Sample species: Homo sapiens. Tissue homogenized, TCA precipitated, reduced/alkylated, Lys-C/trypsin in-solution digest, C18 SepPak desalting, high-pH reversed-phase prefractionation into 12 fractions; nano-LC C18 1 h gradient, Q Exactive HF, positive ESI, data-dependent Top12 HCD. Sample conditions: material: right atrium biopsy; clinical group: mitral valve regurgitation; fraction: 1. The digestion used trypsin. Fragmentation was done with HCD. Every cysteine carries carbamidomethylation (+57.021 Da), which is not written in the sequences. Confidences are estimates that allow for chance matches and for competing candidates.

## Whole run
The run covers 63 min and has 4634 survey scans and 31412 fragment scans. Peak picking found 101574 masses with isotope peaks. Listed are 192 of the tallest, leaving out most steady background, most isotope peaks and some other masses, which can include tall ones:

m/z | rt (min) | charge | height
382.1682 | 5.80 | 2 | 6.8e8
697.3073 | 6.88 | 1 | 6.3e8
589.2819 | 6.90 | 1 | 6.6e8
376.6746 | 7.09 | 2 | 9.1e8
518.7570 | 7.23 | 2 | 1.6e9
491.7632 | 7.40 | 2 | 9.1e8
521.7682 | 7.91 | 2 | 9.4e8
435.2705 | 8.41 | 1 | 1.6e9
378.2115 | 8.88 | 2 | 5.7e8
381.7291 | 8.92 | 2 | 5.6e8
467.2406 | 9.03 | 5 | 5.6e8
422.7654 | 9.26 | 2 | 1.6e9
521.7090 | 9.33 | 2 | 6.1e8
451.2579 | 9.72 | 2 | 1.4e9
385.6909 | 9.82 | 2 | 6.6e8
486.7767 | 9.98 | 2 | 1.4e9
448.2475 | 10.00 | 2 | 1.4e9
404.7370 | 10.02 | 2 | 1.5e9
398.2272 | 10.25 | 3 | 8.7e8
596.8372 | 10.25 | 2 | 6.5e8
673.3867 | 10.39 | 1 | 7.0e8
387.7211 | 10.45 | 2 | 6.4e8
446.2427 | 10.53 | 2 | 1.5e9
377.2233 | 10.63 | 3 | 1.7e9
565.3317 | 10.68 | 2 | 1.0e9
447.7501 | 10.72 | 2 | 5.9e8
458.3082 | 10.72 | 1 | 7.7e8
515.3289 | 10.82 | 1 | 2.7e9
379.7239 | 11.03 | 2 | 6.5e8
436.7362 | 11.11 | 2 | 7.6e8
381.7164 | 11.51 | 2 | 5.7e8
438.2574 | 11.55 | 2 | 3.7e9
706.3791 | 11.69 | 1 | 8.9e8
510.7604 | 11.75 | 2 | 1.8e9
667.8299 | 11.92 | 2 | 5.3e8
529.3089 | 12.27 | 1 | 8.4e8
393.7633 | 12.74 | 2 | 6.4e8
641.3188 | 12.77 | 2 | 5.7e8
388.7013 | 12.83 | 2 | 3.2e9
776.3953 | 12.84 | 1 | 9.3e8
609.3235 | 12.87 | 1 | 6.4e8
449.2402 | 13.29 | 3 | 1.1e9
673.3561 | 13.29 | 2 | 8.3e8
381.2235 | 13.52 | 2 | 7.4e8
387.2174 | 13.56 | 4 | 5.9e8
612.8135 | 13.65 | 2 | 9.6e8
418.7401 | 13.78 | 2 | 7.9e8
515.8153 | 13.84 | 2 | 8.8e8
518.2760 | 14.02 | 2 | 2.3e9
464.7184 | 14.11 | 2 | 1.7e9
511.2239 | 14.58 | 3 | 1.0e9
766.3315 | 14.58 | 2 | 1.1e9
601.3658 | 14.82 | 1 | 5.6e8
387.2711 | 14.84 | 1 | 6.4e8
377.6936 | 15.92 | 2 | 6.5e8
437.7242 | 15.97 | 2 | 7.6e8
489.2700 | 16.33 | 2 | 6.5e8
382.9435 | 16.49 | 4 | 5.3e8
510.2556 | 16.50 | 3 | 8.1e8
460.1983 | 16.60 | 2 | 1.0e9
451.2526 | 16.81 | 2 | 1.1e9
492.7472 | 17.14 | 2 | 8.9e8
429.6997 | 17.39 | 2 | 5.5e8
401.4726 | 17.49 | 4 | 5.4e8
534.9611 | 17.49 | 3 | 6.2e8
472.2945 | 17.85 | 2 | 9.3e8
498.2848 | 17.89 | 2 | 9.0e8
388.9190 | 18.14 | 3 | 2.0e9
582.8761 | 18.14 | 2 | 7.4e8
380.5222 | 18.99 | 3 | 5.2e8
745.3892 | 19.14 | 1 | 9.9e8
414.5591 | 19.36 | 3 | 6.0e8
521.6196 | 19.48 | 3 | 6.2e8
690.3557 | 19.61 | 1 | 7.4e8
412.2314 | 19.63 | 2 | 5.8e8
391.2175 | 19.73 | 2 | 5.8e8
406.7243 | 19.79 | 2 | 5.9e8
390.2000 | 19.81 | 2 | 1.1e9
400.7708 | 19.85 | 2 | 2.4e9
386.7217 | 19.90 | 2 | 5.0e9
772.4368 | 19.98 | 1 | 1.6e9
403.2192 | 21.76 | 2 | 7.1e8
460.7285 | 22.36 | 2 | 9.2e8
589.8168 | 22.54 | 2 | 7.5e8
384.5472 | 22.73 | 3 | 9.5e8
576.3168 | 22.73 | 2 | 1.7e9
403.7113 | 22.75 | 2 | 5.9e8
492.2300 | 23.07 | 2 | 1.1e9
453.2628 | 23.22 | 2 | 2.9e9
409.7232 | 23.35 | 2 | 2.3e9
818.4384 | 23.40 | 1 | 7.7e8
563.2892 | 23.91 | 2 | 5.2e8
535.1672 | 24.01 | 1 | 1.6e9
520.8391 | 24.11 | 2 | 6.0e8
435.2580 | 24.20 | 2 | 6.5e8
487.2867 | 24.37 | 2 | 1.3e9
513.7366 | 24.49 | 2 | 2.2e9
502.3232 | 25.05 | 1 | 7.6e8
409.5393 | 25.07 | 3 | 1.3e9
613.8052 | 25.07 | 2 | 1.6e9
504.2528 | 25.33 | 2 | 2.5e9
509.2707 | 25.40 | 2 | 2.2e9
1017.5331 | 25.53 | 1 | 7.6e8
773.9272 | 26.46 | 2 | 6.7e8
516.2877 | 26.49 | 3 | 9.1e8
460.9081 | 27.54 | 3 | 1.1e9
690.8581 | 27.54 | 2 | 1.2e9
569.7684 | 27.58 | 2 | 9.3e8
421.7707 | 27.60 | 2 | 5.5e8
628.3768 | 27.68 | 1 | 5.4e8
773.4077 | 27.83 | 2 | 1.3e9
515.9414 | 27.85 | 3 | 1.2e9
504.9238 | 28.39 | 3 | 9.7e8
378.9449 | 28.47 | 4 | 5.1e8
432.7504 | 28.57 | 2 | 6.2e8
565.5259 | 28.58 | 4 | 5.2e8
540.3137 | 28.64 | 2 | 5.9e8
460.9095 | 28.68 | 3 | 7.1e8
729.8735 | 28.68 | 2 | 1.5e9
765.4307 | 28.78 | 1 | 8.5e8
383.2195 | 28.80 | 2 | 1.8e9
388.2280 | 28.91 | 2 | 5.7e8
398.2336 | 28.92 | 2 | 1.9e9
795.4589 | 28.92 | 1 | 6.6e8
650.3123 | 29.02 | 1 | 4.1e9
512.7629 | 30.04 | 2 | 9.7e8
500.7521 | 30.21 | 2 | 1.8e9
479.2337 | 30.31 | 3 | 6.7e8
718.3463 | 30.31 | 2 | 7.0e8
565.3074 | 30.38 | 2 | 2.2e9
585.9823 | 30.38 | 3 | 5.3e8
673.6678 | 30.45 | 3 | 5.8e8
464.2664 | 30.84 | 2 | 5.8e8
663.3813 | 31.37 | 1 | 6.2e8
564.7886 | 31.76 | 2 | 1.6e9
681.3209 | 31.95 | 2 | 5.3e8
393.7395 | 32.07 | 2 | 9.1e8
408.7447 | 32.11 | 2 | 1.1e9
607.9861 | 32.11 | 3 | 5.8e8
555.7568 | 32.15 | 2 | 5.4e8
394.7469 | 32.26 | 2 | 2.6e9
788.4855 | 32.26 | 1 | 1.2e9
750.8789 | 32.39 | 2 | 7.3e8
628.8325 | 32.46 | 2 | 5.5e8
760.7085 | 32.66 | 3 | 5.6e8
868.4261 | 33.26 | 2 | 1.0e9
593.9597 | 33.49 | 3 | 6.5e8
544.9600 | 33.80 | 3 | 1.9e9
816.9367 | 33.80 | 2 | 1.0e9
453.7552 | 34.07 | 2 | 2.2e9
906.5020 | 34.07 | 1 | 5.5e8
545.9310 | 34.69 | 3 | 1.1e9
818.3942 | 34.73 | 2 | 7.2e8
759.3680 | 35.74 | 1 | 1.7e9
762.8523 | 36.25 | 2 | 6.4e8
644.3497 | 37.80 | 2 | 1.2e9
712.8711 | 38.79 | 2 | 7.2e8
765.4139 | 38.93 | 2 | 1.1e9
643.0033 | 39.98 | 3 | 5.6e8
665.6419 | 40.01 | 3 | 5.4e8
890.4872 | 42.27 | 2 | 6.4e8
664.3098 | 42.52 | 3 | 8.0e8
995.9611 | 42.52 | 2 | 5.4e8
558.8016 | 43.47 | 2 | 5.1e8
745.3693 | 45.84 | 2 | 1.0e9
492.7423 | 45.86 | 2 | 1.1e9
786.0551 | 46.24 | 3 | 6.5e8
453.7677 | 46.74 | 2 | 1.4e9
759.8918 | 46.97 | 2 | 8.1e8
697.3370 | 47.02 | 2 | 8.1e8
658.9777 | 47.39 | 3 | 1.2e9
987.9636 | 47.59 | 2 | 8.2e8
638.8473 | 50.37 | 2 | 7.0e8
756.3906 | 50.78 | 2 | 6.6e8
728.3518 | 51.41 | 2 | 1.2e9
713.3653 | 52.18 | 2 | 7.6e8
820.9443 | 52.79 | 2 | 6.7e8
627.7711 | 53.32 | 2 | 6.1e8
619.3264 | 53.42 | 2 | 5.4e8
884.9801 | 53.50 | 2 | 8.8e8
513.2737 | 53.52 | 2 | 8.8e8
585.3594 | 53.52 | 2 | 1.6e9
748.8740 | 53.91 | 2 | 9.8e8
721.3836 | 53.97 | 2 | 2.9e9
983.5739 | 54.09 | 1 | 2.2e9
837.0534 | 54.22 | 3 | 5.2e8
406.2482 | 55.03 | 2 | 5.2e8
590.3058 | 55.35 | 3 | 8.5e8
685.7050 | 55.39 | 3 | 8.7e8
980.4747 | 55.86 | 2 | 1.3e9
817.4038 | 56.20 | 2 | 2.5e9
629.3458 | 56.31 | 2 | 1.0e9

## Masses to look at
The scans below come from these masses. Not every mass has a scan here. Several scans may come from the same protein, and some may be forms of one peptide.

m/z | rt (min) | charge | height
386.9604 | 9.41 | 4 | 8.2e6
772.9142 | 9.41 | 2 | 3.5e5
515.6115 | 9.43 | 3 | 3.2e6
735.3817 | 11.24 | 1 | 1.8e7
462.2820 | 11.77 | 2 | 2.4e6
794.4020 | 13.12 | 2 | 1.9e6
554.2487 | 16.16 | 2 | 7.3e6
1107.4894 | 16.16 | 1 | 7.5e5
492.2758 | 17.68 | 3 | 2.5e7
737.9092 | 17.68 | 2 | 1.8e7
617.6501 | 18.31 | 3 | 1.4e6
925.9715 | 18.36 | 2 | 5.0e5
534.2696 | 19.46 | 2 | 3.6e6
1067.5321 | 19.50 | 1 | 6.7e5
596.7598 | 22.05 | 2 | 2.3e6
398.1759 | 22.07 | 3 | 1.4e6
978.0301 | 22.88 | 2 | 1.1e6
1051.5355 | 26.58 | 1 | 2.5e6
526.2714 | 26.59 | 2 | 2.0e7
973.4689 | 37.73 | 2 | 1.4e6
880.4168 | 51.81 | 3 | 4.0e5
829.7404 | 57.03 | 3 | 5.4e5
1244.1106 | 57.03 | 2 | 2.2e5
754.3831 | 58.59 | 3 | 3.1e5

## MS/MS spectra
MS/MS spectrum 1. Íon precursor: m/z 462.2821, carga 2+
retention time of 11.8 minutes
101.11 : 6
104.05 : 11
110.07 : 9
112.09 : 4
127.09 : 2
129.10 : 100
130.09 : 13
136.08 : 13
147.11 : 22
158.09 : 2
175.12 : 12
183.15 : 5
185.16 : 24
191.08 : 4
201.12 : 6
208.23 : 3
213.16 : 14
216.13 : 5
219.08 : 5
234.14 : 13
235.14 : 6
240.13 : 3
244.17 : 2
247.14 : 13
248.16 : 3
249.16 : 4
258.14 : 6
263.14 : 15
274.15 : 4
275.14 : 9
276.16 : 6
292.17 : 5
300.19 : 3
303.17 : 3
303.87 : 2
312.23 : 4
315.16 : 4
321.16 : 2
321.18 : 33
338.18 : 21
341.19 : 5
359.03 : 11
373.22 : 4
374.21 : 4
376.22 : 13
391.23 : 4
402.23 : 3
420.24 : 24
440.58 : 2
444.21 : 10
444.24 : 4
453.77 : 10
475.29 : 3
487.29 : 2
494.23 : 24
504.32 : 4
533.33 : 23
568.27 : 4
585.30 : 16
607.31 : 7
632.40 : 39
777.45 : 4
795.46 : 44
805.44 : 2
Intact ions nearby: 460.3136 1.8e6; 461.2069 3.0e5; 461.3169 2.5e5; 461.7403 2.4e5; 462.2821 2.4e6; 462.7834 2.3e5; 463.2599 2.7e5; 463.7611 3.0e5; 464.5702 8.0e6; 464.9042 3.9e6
Ranked matches:
  KYVIVSSK (99%)
Fragment matches: 147.11 y1; 234.14 y2; 321.18 y3; 420.24 y4; 533.33 y5; 632.40 y6; 795.46 y7; 292.17 b2; 391.23 b3; 504.32 b4; 777.45 b7; 129.10 y1-H2O; 130.09 y1-NH3; 216.13 y2-H2O; 303.17 y3-H2O; 402.23 y4-H2O; 274.15 b2-H2O; 275.14 b2-NH3; 373.22 b3-H2O; 374.21 b3-NH3; 487.29 b4-NH3; 101.11 a1; 453.77 precursor-NH3++; 185.16 VI-CO internal; 213.16 VI internal; 235.14 YV-CO internal; 263.14 YV internal; 300.19 IVS internal; 312.23 VIV internal; 376.22 YVI internal; 475.29 YVIV internal; 136.08 imm. Y

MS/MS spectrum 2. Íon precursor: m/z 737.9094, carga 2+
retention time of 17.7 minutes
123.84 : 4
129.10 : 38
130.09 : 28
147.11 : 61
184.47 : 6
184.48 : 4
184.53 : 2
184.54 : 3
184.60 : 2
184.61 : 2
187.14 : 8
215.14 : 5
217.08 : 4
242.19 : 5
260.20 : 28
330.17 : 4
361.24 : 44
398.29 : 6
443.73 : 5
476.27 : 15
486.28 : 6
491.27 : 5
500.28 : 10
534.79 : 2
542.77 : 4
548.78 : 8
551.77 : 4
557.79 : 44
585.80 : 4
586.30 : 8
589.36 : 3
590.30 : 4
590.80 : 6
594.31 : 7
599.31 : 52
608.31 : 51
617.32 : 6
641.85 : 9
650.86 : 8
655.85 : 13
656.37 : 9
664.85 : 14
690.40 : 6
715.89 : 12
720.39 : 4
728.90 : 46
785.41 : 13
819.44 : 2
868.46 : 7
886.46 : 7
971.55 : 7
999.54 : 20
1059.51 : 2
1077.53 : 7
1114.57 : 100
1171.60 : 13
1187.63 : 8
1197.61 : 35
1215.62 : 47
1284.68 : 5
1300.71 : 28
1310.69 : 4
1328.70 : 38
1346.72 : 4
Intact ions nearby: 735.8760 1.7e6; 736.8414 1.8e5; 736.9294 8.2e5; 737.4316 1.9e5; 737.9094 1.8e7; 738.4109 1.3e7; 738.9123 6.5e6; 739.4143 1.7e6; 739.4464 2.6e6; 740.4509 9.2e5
Ranked matches:
  LKREEETLDTIK (99%)
Fragment matches: 147.11 y1; 260.20 y2; 361.24 y3; 476.27 y4; 589.36 y5; 690.40 y6; 819.44 y7; 1077.53 y9; 617.32 y10++; 242.19 b2; 398.29 b3; 656.37 b5; 785.41 b6; 886.46 b7; 443.73 b7++; 999.54 b8; 500.28 b8++; 1114.57 b9; 557.79 b9++; 1215.62 b10; 608.31 b10++; 1328.70 b11; 664.85 b11++; 129.10 y1-H2O; 130.09 y1-NH3; 1059.51 y9-H2O; 868.46 b7-H2O; 491.27 b8-H2O++; 548.78 b9-H2O++; 1197.61 b10-H2O; 599.31 b10-H2O++; 1310.69 b11-H2O; 655.85 b11-H2O++; 971.55 a8; 1187.63 a10; 1300.71 a11; 728.90 precursor-H2O++; 187.14 TL-CO internal; 215.14 TL internal; 217.08 DT internal; 330.17 TLD internal

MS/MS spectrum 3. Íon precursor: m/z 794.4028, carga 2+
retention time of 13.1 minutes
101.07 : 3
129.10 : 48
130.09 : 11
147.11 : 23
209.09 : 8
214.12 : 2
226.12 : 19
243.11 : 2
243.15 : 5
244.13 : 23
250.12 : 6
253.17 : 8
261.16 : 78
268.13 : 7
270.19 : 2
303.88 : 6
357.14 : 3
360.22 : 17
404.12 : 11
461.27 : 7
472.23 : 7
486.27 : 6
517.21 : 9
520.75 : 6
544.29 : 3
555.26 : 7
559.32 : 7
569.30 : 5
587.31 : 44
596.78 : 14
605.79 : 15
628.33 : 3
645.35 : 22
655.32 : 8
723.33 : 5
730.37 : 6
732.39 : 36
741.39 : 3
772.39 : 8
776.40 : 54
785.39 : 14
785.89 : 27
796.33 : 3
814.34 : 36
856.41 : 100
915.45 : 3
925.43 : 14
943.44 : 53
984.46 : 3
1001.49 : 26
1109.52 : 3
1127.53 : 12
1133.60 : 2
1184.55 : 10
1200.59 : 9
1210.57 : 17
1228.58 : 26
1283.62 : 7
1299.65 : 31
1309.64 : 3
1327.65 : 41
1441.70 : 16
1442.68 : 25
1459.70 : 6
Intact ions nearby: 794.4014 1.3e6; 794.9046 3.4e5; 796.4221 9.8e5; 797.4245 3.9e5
Ranked matches:
  LRESTPGDSPSTVNK (99%)
Fragment matches: 147.11 y1; 261.16 y2; 360.22 y3; 461.27 y4; 645.35 y6; 732.39 y7; 1001.49 y10; 270.19 b2; 486.27 b4; 587.31 b5; 741.39 b7; 856.41 b8; 943.44 b9; 472.23 b9++; 520.75 b10++; 1127.53 b11; 1228.58 b12; 1327.65 b13; 1441.70 b14; 129.10 y1-H2O; 130.09 y1-NH3; 243.15 y2-H2O; 244.13 y2-NH3; 628.33 y6-NH3; 984.46 y10-NH3; 253.17 b2-NH3; 569.30 b5-H2O; 925.43 b9-H2O; 1109.52 b11-H2O; 555.26 b11-H2O++; 1210.57 b12-H2O; 605.79 b12-H2O++; 1309.64 b13-H2O; 655.32 b13-H2O++; 559.32 a5; 915.45 a9; 1200.59 a12; 1299.65 a13; 785.39 precursor-H2O++; 785.89 precursor-NH3++; 214.12 VN internal; 357.14 PGDS internal

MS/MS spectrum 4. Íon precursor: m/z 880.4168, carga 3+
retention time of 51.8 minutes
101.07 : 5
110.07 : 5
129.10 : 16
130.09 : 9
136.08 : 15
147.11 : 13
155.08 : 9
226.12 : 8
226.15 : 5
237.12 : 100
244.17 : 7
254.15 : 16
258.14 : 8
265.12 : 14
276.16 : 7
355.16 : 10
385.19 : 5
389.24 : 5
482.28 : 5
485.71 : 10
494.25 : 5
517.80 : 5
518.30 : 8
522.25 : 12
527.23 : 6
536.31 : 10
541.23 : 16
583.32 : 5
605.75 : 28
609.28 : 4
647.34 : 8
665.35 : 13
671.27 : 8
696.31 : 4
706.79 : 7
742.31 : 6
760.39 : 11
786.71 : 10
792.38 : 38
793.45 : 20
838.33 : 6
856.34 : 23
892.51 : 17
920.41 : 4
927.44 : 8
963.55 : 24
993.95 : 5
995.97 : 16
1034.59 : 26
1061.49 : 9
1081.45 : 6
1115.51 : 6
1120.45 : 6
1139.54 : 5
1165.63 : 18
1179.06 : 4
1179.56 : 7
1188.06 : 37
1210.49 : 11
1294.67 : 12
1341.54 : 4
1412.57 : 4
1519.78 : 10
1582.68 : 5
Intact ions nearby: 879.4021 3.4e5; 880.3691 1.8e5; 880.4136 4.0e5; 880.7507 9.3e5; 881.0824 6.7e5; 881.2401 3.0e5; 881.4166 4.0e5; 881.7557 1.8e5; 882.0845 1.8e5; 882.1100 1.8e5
Ranked matches:
  TYPGVMHSSCPQEMAAVKEFLEK (99%)
Fragment matches: 147.11 y1; 276.16 y2; 389.24 y3; 536.31 y4; 665.35 y5; 793.45 y6; 892.51 y7; 963.55 y8; 482.28 y8++; 1034.59 y9; 517.80 y9++; 1165.63 y10; 583.32 y10++; 1294.67 y11; 1519.78 y13; 760.39 y13++; 927.44 y16++; 995.97 y17++; 1061.49 y18++; 1139.54 y20++; 1188.06 y21++; 792.38 y21+++; 265.12 b2; 1120.45 b10; 129.10 y1-H2O; 130.09 y1-NH3; 258.14 y2-H2O; 518.30 y4-H2O; 647.34 y5-H2O; 1179.06 y21-H2O++; 1179.56 y21-NH3++; 237.12 a2; 155.08 PG internal; 226.12 PQ internal; 254.15 PGV internal; 355.16 PQE internal; 385.19 PGVM internal; 522.25 PGVMH internal; 609.28 PGVMHS internal; 101.07 imm. Q; 110.07 imm. H; 136.08 imm. Y

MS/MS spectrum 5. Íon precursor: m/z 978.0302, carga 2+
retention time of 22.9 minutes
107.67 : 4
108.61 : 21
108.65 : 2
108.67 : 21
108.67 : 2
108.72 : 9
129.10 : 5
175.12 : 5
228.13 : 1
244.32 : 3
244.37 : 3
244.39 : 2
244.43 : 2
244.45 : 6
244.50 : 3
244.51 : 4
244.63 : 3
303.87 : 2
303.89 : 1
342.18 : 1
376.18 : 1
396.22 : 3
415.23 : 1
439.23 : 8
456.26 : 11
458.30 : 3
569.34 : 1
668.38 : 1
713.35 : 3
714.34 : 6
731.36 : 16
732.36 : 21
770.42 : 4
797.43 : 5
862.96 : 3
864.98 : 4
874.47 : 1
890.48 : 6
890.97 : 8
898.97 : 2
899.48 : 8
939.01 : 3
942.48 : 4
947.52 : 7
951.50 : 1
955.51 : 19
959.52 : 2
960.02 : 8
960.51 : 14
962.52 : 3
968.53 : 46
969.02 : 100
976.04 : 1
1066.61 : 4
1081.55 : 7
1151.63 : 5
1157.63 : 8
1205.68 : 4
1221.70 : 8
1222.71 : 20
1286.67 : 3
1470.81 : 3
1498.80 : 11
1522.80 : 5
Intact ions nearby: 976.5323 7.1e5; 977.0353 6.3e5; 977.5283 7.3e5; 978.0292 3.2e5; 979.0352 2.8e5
Ranked matches:
  TKGQPREPQVYTLPPSR isolated at M+1 (90%)
Fragment matches: 175.12 y1; 456.26 y4; 569.34 y5; 1157.63 y10; 1286.67 y11; 770.42 y13++; 862.96 y15++; 415.23 b4; 668.38 b6; 797.43 b7; 1498.80 b13; 890.48 b16++; 342.18 y3-NH3; 439.23 y4-NH3; 1522.80 y13-NH3; 1470.81 a13; 968.53 precursor-H2O++; 969.02 precursor-NH3++; 228.13 QV internal; 890.97 b16++ isotope

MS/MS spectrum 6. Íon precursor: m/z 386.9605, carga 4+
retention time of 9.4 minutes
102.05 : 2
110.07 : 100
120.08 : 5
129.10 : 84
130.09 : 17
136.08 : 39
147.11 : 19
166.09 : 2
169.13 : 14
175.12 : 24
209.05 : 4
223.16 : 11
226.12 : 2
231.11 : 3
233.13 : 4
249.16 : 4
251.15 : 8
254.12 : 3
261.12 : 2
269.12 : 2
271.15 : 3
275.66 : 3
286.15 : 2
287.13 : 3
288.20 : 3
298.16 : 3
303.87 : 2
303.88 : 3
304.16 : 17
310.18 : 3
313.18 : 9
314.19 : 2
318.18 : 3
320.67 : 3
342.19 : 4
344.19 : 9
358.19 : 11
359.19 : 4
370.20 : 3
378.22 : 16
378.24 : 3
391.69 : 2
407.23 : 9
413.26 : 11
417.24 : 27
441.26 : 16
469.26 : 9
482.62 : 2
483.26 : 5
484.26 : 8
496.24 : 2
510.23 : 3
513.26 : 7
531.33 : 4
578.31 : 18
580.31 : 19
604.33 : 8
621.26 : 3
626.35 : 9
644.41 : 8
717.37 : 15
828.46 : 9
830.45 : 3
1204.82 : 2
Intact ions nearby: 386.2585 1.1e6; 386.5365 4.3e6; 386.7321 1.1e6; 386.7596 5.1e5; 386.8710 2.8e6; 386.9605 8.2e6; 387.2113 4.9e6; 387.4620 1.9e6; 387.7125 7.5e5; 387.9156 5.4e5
Ranked matches:
  NRAVHHLHYIER (99%)
Fragment matches: 175.12 y1; 304.16 y2; 417.24 y3; 580.31 y4; 717.37 y5; 359.19 y5++; 830.45 y6; 484.26 y7++; 271.15 b2; 342.19 b3; 441.26 b4; 578.31 b5; 358.19 b6++; 828.46 b7; 483.26 b8++; 286.15 y2-H2O; 287.13 y2-NH3; 254.12 b2-NH3; 314.19 a3; 413.26 a4; 223.16 HL-CO internal; 251.15 HL internal; 102.05 imm. E; 110.07 imm. H; 136.08 imm. Y

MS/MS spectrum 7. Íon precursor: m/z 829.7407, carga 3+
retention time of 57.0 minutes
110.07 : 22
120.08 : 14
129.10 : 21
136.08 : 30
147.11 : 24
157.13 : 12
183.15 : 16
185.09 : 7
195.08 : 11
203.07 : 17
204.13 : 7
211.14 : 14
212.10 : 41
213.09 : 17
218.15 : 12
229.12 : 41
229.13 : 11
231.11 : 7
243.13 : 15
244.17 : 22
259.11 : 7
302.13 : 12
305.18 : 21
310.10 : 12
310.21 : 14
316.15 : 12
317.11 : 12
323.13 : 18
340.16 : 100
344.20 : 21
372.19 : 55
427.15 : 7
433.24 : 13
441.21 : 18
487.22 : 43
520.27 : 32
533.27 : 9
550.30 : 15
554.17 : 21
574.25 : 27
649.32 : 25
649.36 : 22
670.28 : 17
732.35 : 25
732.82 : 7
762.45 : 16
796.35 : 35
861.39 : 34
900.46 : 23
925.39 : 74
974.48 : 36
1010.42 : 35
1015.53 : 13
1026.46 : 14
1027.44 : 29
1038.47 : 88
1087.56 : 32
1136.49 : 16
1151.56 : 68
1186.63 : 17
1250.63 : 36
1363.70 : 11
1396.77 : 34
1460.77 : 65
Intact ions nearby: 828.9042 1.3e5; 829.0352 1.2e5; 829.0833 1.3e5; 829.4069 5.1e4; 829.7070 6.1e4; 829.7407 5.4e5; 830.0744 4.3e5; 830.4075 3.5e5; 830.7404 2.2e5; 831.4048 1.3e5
Ranked matches:
  (pyro)-QFIDSNPNQPLVILEM(ox)ESGASAK (99%)
Fragment matches: 147.11 y1; 218.15 y2; 305.18 y3; 433.24 y5; 520.27 y6; 649.32 y7; 796.35 y8; 925.39 y9; 1038.47 y10; 1151.56 y11; 1250.63 y12; 1363.70 y13; 1460.77 y14; 900.46 y17++; 259.11 b2; 372.19 b3; 487.22 b4; 574.25 b5; 1027.44 b9; 129.10 y1-H2O; 732.35 y8-CH4SO; 861.39 y9-CH4SO; 974.48 y10-CH4SO; 1087.56 y11-CH4SO; 1186.63 y12-CH4SO; 1396.77 y14-CH4SO; 670.28 b6-H2O; 1010.42 b9-NH3; 231.11 a2; 344.20 a3; 183.15 PL-CO internal; 203.07 DS internal; 211.14 PL internal; 212.10 NP internal; 229.12 ID internal; 243.13 LE internal; 310.21 PLV internal; 316.15 IDS internal; 317.11 DSN internal; 340.16 PNQ internal; 550.30 PNQPL internal; 649.36 PNQPLV internal; 120.08 imm. F

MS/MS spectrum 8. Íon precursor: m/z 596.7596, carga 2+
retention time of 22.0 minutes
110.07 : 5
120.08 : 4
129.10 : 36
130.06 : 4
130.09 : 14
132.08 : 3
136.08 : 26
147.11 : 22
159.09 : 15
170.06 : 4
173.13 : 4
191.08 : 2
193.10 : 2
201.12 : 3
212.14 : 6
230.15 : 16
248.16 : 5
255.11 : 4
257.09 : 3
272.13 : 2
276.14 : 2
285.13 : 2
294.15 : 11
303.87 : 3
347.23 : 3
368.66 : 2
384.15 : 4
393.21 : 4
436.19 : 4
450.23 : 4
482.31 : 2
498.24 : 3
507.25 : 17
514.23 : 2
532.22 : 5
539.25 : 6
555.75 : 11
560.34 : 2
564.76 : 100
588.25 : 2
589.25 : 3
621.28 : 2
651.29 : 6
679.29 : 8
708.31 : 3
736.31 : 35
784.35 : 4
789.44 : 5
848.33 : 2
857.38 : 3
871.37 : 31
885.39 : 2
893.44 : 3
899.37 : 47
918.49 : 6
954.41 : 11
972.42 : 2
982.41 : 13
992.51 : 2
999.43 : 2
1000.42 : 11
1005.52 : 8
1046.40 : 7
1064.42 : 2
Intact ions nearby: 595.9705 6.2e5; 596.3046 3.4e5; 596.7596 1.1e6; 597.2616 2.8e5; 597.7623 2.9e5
Ranked matches:
  DREMFGYM(ox)K (99%)
Fragment matches: 147.11 y1; 294.15 y2; 514.23 y4; 539.25 y8++; 272.13 b2; 532.22 b4; 679.29 b5; 736.31 b6; 368.66 b6++; 899.37 b7; 1046.40 b8; 129.10 y1-H2O; 130.09 y1-NH3; 230.15 y2-CH4SO; 276.14 y2-H2O; 393.21 y3-CH4SO; 450.23 y4-CH4SO; 857.38 y7-CH4SO; 507.25 y8-CH4SO++; 255.11 b2-NH3; 384.15 b3-NH3; 982.41 b8-CH4SO; 651.29 a5; 708.31 a6; 871.37 a7; 564.76 precursor-CH4SO++; 588.25 precursor-NH3++; 120.08 imm. F; 136.08 imm. Y

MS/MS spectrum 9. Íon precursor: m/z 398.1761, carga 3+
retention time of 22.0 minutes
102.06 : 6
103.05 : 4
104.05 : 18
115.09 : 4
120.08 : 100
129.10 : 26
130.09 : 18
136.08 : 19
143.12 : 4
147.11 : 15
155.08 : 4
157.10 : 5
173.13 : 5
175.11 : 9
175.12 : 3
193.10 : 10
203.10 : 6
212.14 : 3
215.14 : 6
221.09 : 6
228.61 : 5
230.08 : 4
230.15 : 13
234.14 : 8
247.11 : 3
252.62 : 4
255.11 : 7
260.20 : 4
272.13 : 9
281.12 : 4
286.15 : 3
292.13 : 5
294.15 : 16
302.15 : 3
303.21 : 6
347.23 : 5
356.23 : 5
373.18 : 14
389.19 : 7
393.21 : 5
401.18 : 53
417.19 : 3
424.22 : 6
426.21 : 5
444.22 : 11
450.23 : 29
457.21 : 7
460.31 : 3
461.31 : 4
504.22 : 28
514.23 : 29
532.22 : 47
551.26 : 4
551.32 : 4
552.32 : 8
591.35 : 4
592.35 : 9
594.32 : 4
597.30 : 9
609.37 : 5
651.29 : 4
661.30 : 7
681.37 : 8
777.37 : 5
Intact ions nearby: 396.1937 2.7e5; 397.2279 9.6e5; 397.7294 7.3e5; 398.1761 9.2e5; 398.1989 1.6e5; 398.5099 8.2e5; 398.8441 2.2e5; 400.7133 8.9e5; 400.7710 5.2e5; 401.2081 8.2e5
The same neutral mass as scan 8, at another charge and at about the same time. Shared peaks include that scan's b2, b4, y1, y2 and y4.
Ranked matches:
  DREMFGYM(ox)K (99%)
Fragment matches: 147.11 y1; 294.15 y2; 457.21 y3; 514.23 y4; 661.30 y5; 272.13 b2; 401.18 b3; 532.22 b4; 129.10 y1-H2O; 130.09 y1-NH3; 230.15 y2-CH4SO; 393.21 y3-CH4SO; 450.23 y4-CH4SO; 597.30 y5-CH4SO; 255.11 b2-NH3; 373.18 a3; 504.22 a4; 193.10 GY-CO internal; 221.09 GY internal; 286.15 RE internal; 417.19 REM internal; 102.06 imm. E; 104.05 imm. M; 120.08 imm. F; 136.08 imm. Y

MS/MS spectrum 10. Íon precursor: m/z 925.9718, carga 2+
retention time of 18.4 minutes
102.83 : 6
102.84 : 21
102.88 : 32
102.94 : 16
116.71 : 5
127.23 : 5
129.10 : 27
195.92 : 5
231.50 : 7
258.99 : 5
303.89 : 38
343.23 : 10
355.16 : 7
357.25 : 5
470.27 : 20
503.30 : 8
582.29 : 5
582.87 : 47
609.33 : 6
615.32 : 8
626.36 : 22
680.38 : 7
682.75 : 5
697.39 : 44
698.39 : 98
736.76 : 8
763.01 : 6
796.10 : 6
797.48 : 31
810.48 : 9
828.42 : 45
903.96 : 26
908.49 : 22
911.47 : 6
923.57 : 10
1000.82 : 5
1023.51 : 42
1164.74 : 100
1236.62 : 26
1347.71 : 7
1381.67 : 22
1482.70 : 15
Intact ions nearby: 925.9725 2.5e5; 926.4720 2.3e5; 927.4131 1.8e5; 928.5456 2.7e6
Ranked matches:
  TRAAQSPPVDSAAETPPR (90%)
Fragment matches: 470.27 y4; 828.42 y8; 1236.62 y12; 615.32 b6; 908.49 b9; 1023.51 b10; 1381.67 b14; 1482.70 b15; 582.29 y5-NH3

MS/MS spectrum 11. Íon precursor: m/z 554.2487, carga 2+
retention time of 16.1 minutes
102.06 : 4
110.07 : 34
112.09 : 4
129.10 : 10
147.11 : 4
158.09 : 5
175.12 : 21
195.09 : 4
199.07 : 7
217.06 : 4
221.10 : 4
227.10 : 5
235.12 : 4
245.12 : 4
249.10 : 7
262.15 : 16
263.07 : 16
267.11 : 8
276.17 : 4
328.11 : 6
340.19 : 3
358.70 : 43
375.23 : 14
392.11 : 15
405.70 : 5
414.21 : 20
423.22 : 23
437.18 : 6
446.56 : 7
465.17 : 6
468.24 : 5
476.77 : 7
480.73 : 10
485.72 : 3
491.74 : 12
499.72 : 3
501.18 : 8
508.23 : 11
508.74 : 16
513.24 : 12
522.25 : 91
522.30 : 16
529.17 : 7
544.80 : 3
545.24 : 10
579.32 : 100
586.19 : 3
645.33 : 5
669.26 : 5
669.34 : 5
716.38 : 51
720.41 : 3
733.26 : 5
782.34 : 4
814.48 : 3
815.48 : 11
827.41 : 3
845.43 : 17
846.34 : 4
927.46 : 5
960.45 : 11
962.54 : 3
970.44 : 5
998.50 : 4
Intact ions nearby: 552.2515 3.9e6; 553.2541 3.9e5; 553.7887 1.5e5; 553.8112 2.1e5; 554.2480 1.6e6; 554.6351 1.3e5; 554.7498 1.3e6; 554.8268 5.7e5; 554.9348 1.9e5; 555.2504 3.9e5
Ranked matches:
  M(ox)DEHGFISR (99%)
Fragment matches: 175.12 y1; 262.15 y2; 375.23 y3; 522.30 y4; 579.32 y5; 716.38 y6; 358.70 y6++; 845.43 y7; 423.22 y7++; 960.45 y8; 480.73 y8++; 263.07 b2; 392.11 b3; 529.17 b4; 586.19 b5; 733.26 b6; 846.34 b7; 158.09 y1-NH3; 245.12 y2-NH3; 827.41 y7-H2O; 414.21 y7-H2O++; 199.07 b2-CH4SO; 328.11 b3-CH4SO; 465.17 b4-CH4SO; 669.26 b6-CH4SO; 782.34 b7-CH4SO; 501.18 a4; 522.25 precursor-CH4SO++; 545.24 precursor-H2O++; 195.09 HG internal; 249.10 EH-H2O internal; 267.11 EH internal; 102.06 imm. E; 110.07 imm. H; 112.09 imm. R-NH3

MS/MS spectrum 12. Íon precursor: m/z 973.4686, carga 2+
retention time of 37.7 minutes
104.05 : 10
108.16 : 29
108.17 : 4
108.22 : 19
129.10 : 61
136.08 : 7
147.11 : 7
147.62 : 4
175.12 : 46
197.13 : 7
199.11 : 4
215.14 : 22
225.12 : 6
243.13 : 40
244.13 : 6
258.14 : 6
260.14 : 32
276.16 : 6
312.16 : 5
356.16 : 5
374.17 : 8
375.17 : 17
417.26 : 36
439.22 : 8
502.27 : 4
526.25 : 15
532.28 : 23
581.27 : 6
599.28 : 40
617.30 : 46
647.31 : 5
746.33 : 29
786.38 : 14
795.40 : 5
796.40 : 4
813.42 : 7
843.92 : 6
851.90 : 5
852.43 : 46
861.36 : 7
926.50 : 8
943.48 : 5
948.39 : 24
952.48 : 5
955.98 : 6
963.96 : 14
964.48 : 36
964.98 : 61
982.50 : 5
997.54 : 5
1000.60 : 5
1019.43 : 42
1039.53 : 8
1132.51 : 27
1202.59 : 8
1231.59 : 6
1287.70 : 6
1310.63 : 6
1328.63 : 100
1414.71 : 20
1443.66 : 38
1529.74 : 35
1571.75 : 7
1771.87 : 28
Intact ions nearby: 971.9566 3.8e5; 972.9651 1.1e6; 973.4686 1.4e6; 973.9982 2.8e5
Ranked matches:
  ELMKDPVIASDGYSYEK isolated at M+1 (99%)
Fragment matches: 147.11 y1; 276.16 y2; 439.22 y3; 526.25 y4; 746.33 y6; 861.36 y7; 948.39 y8; 1019.43 y9; 1132.51 y10; 1231.59 y11; 1328.63 y12; 1443.66 y13; 1571.75 y14; 786.38 y14++; 851.90 y15++; 243.13 b2; 374.17 b3; 502.27 b4; 617.30 b5; 813.42 b7; 926.50 b8; 997.54 b9; 129.10 y1-H2O; 258.14 y2-H2O; 1310.63 y12-H2O; 225.12 b2-H2O; 356.16 b3-H2O; 599.28 b5-H2O; 795.40 b7-H2O; 796.40 b7-NH3; 215.14 a2; 963.96 precursor-H2O++; 197.13 PV internal; 244.13 KD internal; 260.14 MK internal; 312.16 DPV internal; 375.17 MKD internal; 104.05 imm. M; 136.08 imm. Y

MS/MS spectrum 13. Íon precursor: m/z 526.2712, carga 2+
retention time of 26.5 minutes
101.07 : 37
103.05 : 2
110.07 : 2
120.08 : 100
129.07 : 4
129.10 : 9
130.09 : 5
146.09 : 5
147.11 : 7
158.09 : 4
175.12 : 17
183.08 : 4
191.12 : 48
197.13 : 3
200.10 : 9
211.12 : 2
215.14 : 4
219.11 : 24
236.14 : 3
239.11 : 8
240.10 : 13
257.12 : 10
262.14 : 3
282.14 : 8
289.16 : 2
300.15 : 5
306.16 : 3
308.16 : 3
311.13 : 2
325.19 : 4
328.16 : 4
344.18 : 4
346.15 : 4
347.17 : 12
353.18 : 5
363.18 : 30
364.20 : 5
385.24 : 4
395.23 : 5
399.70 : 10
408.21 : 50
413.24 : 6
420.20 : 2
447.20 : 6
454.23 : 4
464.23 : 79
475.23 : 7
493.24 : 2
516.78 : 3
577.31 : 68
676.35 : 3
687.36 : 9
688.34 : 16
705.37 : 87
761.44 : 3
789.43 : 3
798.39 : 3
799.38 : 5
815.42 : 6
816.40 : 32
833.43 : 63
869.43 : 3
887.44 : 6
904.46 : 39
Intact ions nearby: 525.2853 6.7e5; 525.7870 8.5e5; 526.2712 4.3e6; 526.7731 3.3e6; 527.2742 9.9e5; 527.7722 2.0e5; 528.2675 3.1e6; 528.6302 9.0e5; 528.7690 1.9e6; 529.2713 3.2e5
Ranked matches:
  FAQQITGMR (99%)
Fragment matches: 175.12 y1; 306.16 y2; 363.18 y3; 464.23 y4; 577.31 y5; 289.16 y5++; 705.37 y6; 833.43 y7; 904.46 y8; 219.11 b2; 347.17 b3; 475.23 b4; 158.09 y1-NH3; 346.15 y3-NH3; 447.20 y4-NH3; 687.36 y6-H2O; 688.34 y6-NH3; 344.18 y6-H2O++; 815.42 y7-H2O; 816.40 y7-NH3; 408.21 y7-H2O++; 887.44 y8-NH3; 191.12 a2; 197.13 IT-H2O internal; 200.10 AQ internal; 215.14 IT internal; 257.12 QQ internal; 328.16 AQQ internal; 101.07 imm. Q; 120.08 imm. F

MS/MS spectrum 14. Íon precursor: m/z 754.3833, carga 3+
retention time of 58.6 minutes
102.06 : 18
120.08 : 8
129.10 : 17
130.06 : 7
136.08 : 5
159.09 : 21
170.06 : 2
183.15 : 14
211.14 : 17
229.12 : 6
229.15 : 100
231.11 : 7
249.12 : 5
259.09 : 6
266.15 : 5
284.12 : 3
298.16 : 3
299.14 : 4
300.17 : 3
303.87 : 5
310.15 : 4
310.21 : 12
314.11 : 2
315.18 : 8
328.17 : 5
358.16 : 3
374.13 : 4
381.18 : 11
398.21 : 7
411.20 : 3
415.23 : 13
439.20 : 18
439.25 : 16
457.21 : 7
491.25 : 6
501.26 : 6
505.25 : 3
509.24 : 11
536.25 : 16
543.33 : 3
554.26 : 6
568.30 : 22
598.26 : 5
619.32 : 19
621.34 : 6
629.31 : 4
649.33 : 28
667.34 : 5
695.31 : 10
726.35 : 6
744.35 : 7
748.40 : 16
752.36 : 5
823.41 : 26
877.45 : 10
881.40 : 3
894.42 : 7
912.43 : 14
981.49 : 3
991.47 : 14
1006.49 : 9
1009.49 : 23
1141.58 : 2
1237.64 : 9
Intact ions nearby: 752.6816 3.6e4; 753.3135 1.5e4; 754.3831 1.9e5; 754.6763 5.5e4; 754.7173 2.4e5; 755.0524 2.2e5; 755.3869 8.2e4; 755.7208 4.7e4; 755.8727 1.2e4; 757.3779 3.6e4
Ranked matches: unidentified

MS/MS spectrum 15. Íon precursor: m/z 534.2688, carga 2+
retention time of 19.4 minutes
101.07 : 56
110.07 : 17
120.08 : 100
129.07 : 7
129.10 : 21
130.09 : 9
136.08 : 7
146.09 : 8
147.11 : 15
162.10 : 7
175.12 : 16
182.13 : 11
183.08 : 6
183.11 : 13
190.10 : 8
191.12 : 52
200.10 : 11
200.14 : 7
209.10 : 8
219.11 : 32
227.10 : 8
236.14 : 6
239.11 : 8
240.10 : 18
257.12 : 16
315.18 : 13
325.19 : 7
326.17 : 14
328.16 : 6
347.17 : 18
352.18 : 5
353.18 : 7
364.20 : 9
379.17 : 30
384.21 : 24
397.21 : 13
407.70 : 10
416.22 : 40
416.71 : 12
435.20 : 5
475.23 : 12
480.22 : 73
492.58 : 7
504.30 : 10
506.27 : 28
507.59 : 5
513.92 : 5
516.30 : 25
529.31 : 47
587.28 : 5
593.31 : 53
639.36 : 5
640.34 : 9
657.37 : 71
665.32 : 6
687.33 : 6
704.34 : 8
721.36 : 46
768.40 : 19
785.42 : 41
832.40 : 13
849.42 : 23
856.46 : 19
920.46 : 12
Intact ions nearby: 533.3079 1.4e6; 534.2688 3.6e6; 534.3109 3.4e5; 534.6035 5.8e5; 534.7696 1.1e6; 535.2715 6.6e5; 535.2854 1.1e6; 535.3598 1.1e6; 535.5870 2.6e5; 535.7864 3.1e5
Relative to scan 13, this peptide measures about 16.00 Da heavier. The peaks in common include scan 13's b2, b3, b4 and y1. Moved by the same mass: that scan's y3 to 379.17, y4 to 480.22, y5 to 593.31, y6 to 721.36, y7 to 849.42.
Ranked matches:
  FAQQITGM(ox)R (99%)
Fragment matches: 175.12 y1; 379.17 y3; 480.22 y4; 593.31 y5; 721.36 y6; 849.42 y7; 920.46 y8; 219.11 b2; 347.17 b3; 475.23 b4; 315.18 y3-CH4SO; 416.22 y4-CH4SO; 529.31 y5-CH4SO; 657.37 y6-CH4SO; 704.34 y6-NH3; 352.18 y6-H2O++; 785.42 y7-CH4SO; 832.40 y7-NH3; 856.46 y8-CH4SO; 191.12 a2; 200.10 AQ internal; 257.12 QQ internal; 328.16 AQQ internal; 101.07 imm. Q; 120.08 imm. F

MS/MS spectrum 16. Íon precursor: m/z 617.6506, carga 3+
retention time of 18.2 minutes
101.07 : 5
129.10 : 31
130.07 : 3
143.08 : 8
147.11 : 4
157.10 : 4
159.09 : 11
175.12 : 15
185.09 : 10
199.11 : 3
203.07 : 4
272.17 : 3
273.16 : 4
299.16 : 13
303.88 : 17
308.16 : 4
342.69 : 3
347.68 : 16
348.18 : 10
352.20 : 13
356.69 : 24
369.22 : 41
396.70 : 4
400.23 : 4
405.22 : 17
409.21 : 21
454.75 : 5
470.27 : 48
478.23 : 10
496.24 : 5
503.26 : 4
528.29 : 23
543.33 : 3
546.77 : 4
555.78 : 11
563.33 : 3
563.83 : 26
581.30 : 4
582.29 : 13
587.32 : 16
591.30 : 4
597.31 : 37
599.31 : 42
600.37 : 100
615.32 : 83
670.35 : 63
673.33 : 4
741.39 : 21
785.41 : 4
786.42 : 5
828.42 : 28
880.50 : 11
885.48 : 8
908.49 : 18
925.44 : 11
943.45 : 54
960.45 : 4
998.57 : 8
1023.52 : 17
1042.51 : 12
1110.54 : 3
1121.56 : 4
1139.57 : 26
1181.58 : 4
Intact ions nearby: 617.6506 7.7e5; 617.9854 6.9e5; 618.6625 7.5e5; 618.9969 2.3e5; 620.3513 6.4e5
The same neutral mass as scan 10, in a different charge state and at about the same time. Recurring here: that scan's b6, b9, b10, y4 and y8.
Ranked matches:
  TRAAQSPPVDSAAETPPR (99%)
Fragment matches: 175.12 y1; 272.17 y2; 369.22 y3; 470.27 y4; 599.31 y5; 670.35 y6; 741.39 y7; 828.42 y8; 943.45 y9; 1042.51 y10; 1139.57 y11; 400.23 b4; 528.29 b5; 615.32 b6; 308.16 b6++; 356.69 b7++; 405.22 b8++; 908.49 b9; 454.75 b9++; 1023.52 b10; 1110.54 b11; 555.78 b11++; 1181.58 b12; 591.30 b12++; 352.20 y3-NH3; 581.30 y5-H2O; 925.44 y9-H2O; 1121.56 y11-H2O; 597.31 b6-H2O; 299.16 b6-H2O++; 347.68 b7-H2O++; 348.18 b7-NH3++; 396.70 b8-NH3++; 503.26 b10-H2O++; 546.77 b11-H2O++; 587.32 a6; 880.50 a9; 143.08 AA internal; 157.10 SP-CO internal; 185.09 SP internal; 199.11 TP internal; 203.07 DS internal; 409.21 PPVD internal; 496.24 PPVDS internal; 101.07 imm. Q

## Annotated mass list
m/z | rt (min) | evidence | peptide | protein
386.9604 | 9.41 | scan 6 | NRAVHHLHYIER | MRPS5
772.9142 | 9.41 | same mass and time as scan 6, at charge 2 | NRAVHHLHYIER | MRPS5
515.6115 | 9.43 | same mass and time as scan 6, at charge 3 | NRAVHHLHYIER | MRPS5
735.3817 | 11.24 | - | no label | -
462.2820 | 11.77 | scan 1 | KYVIVSSK | ROCK2
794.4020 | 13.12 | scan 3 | LRESTPGDSPSTVNK | UBAP2
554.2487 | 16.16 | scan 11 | M(ox)DEHGFISR | HSPB3
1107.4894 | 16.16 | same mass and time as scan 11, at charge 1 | M(ox)DEHGFISR | HSPB3
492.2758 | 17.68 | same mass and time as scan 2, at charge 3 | LKREEETLDTIK | DDX19A (or a close relative)
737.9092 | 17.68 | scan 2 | LKREEETLDTIK | DDX19A (or a close relative)
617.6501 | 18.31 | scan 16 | TRAAQSPPVDSAAETPPR | HSPB3
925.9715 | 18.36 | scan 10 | TRAAQSPPVDSAAETPPR | HSPB3
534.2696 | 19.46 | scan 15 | FAQQITGM(ox)R | RAB12
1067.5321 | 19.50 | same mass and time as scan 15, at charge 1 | FAQQITGM(ox)R | RAB12
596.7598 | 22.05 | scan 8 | DREMFGYM(ox)K | NDUFC2 (or a close relative)
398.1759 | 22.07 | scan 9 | DREMFGYM(ox)K | NDUFC2 (or a close relative)
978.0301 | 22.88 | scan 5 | TKGQPREPQVYTLPPSR isolated at M+1 | IGHG2 (or a close relative)
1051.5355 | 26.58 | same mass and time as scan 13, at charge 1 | FAQQITGMR | RAB12
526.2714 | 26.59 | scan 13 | FAQQITGMR | RAB12
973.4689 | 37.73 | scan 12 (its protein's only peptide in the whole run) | ELMKDPVIASDGYSYEK isolated at M+1 | WDSUB1 (rests on one peptide)
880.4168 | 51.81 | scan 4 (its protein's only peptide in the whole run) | TYPGVMHSSCPQEMAAVKEFLEK | LYPLA2 (rests on one peptide)
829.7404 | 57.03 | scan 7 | (pyro)-QFIDSNPNQPLVILEM(ox)ESGASAK | AARS1
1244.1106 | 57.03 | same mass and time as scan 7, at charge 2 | (pyro)-QFIDSNPNQPLVILEM(ox)ESGASAK | AARS1
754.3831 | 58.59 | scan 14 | no label | -

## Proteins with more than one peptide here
- Scans 10, 11 and 16: 2 peptides of Heat shock protein beta-3 (HSPB3, Q12988). These scans cover residues 48-65 and 104-112 of its 150 residues.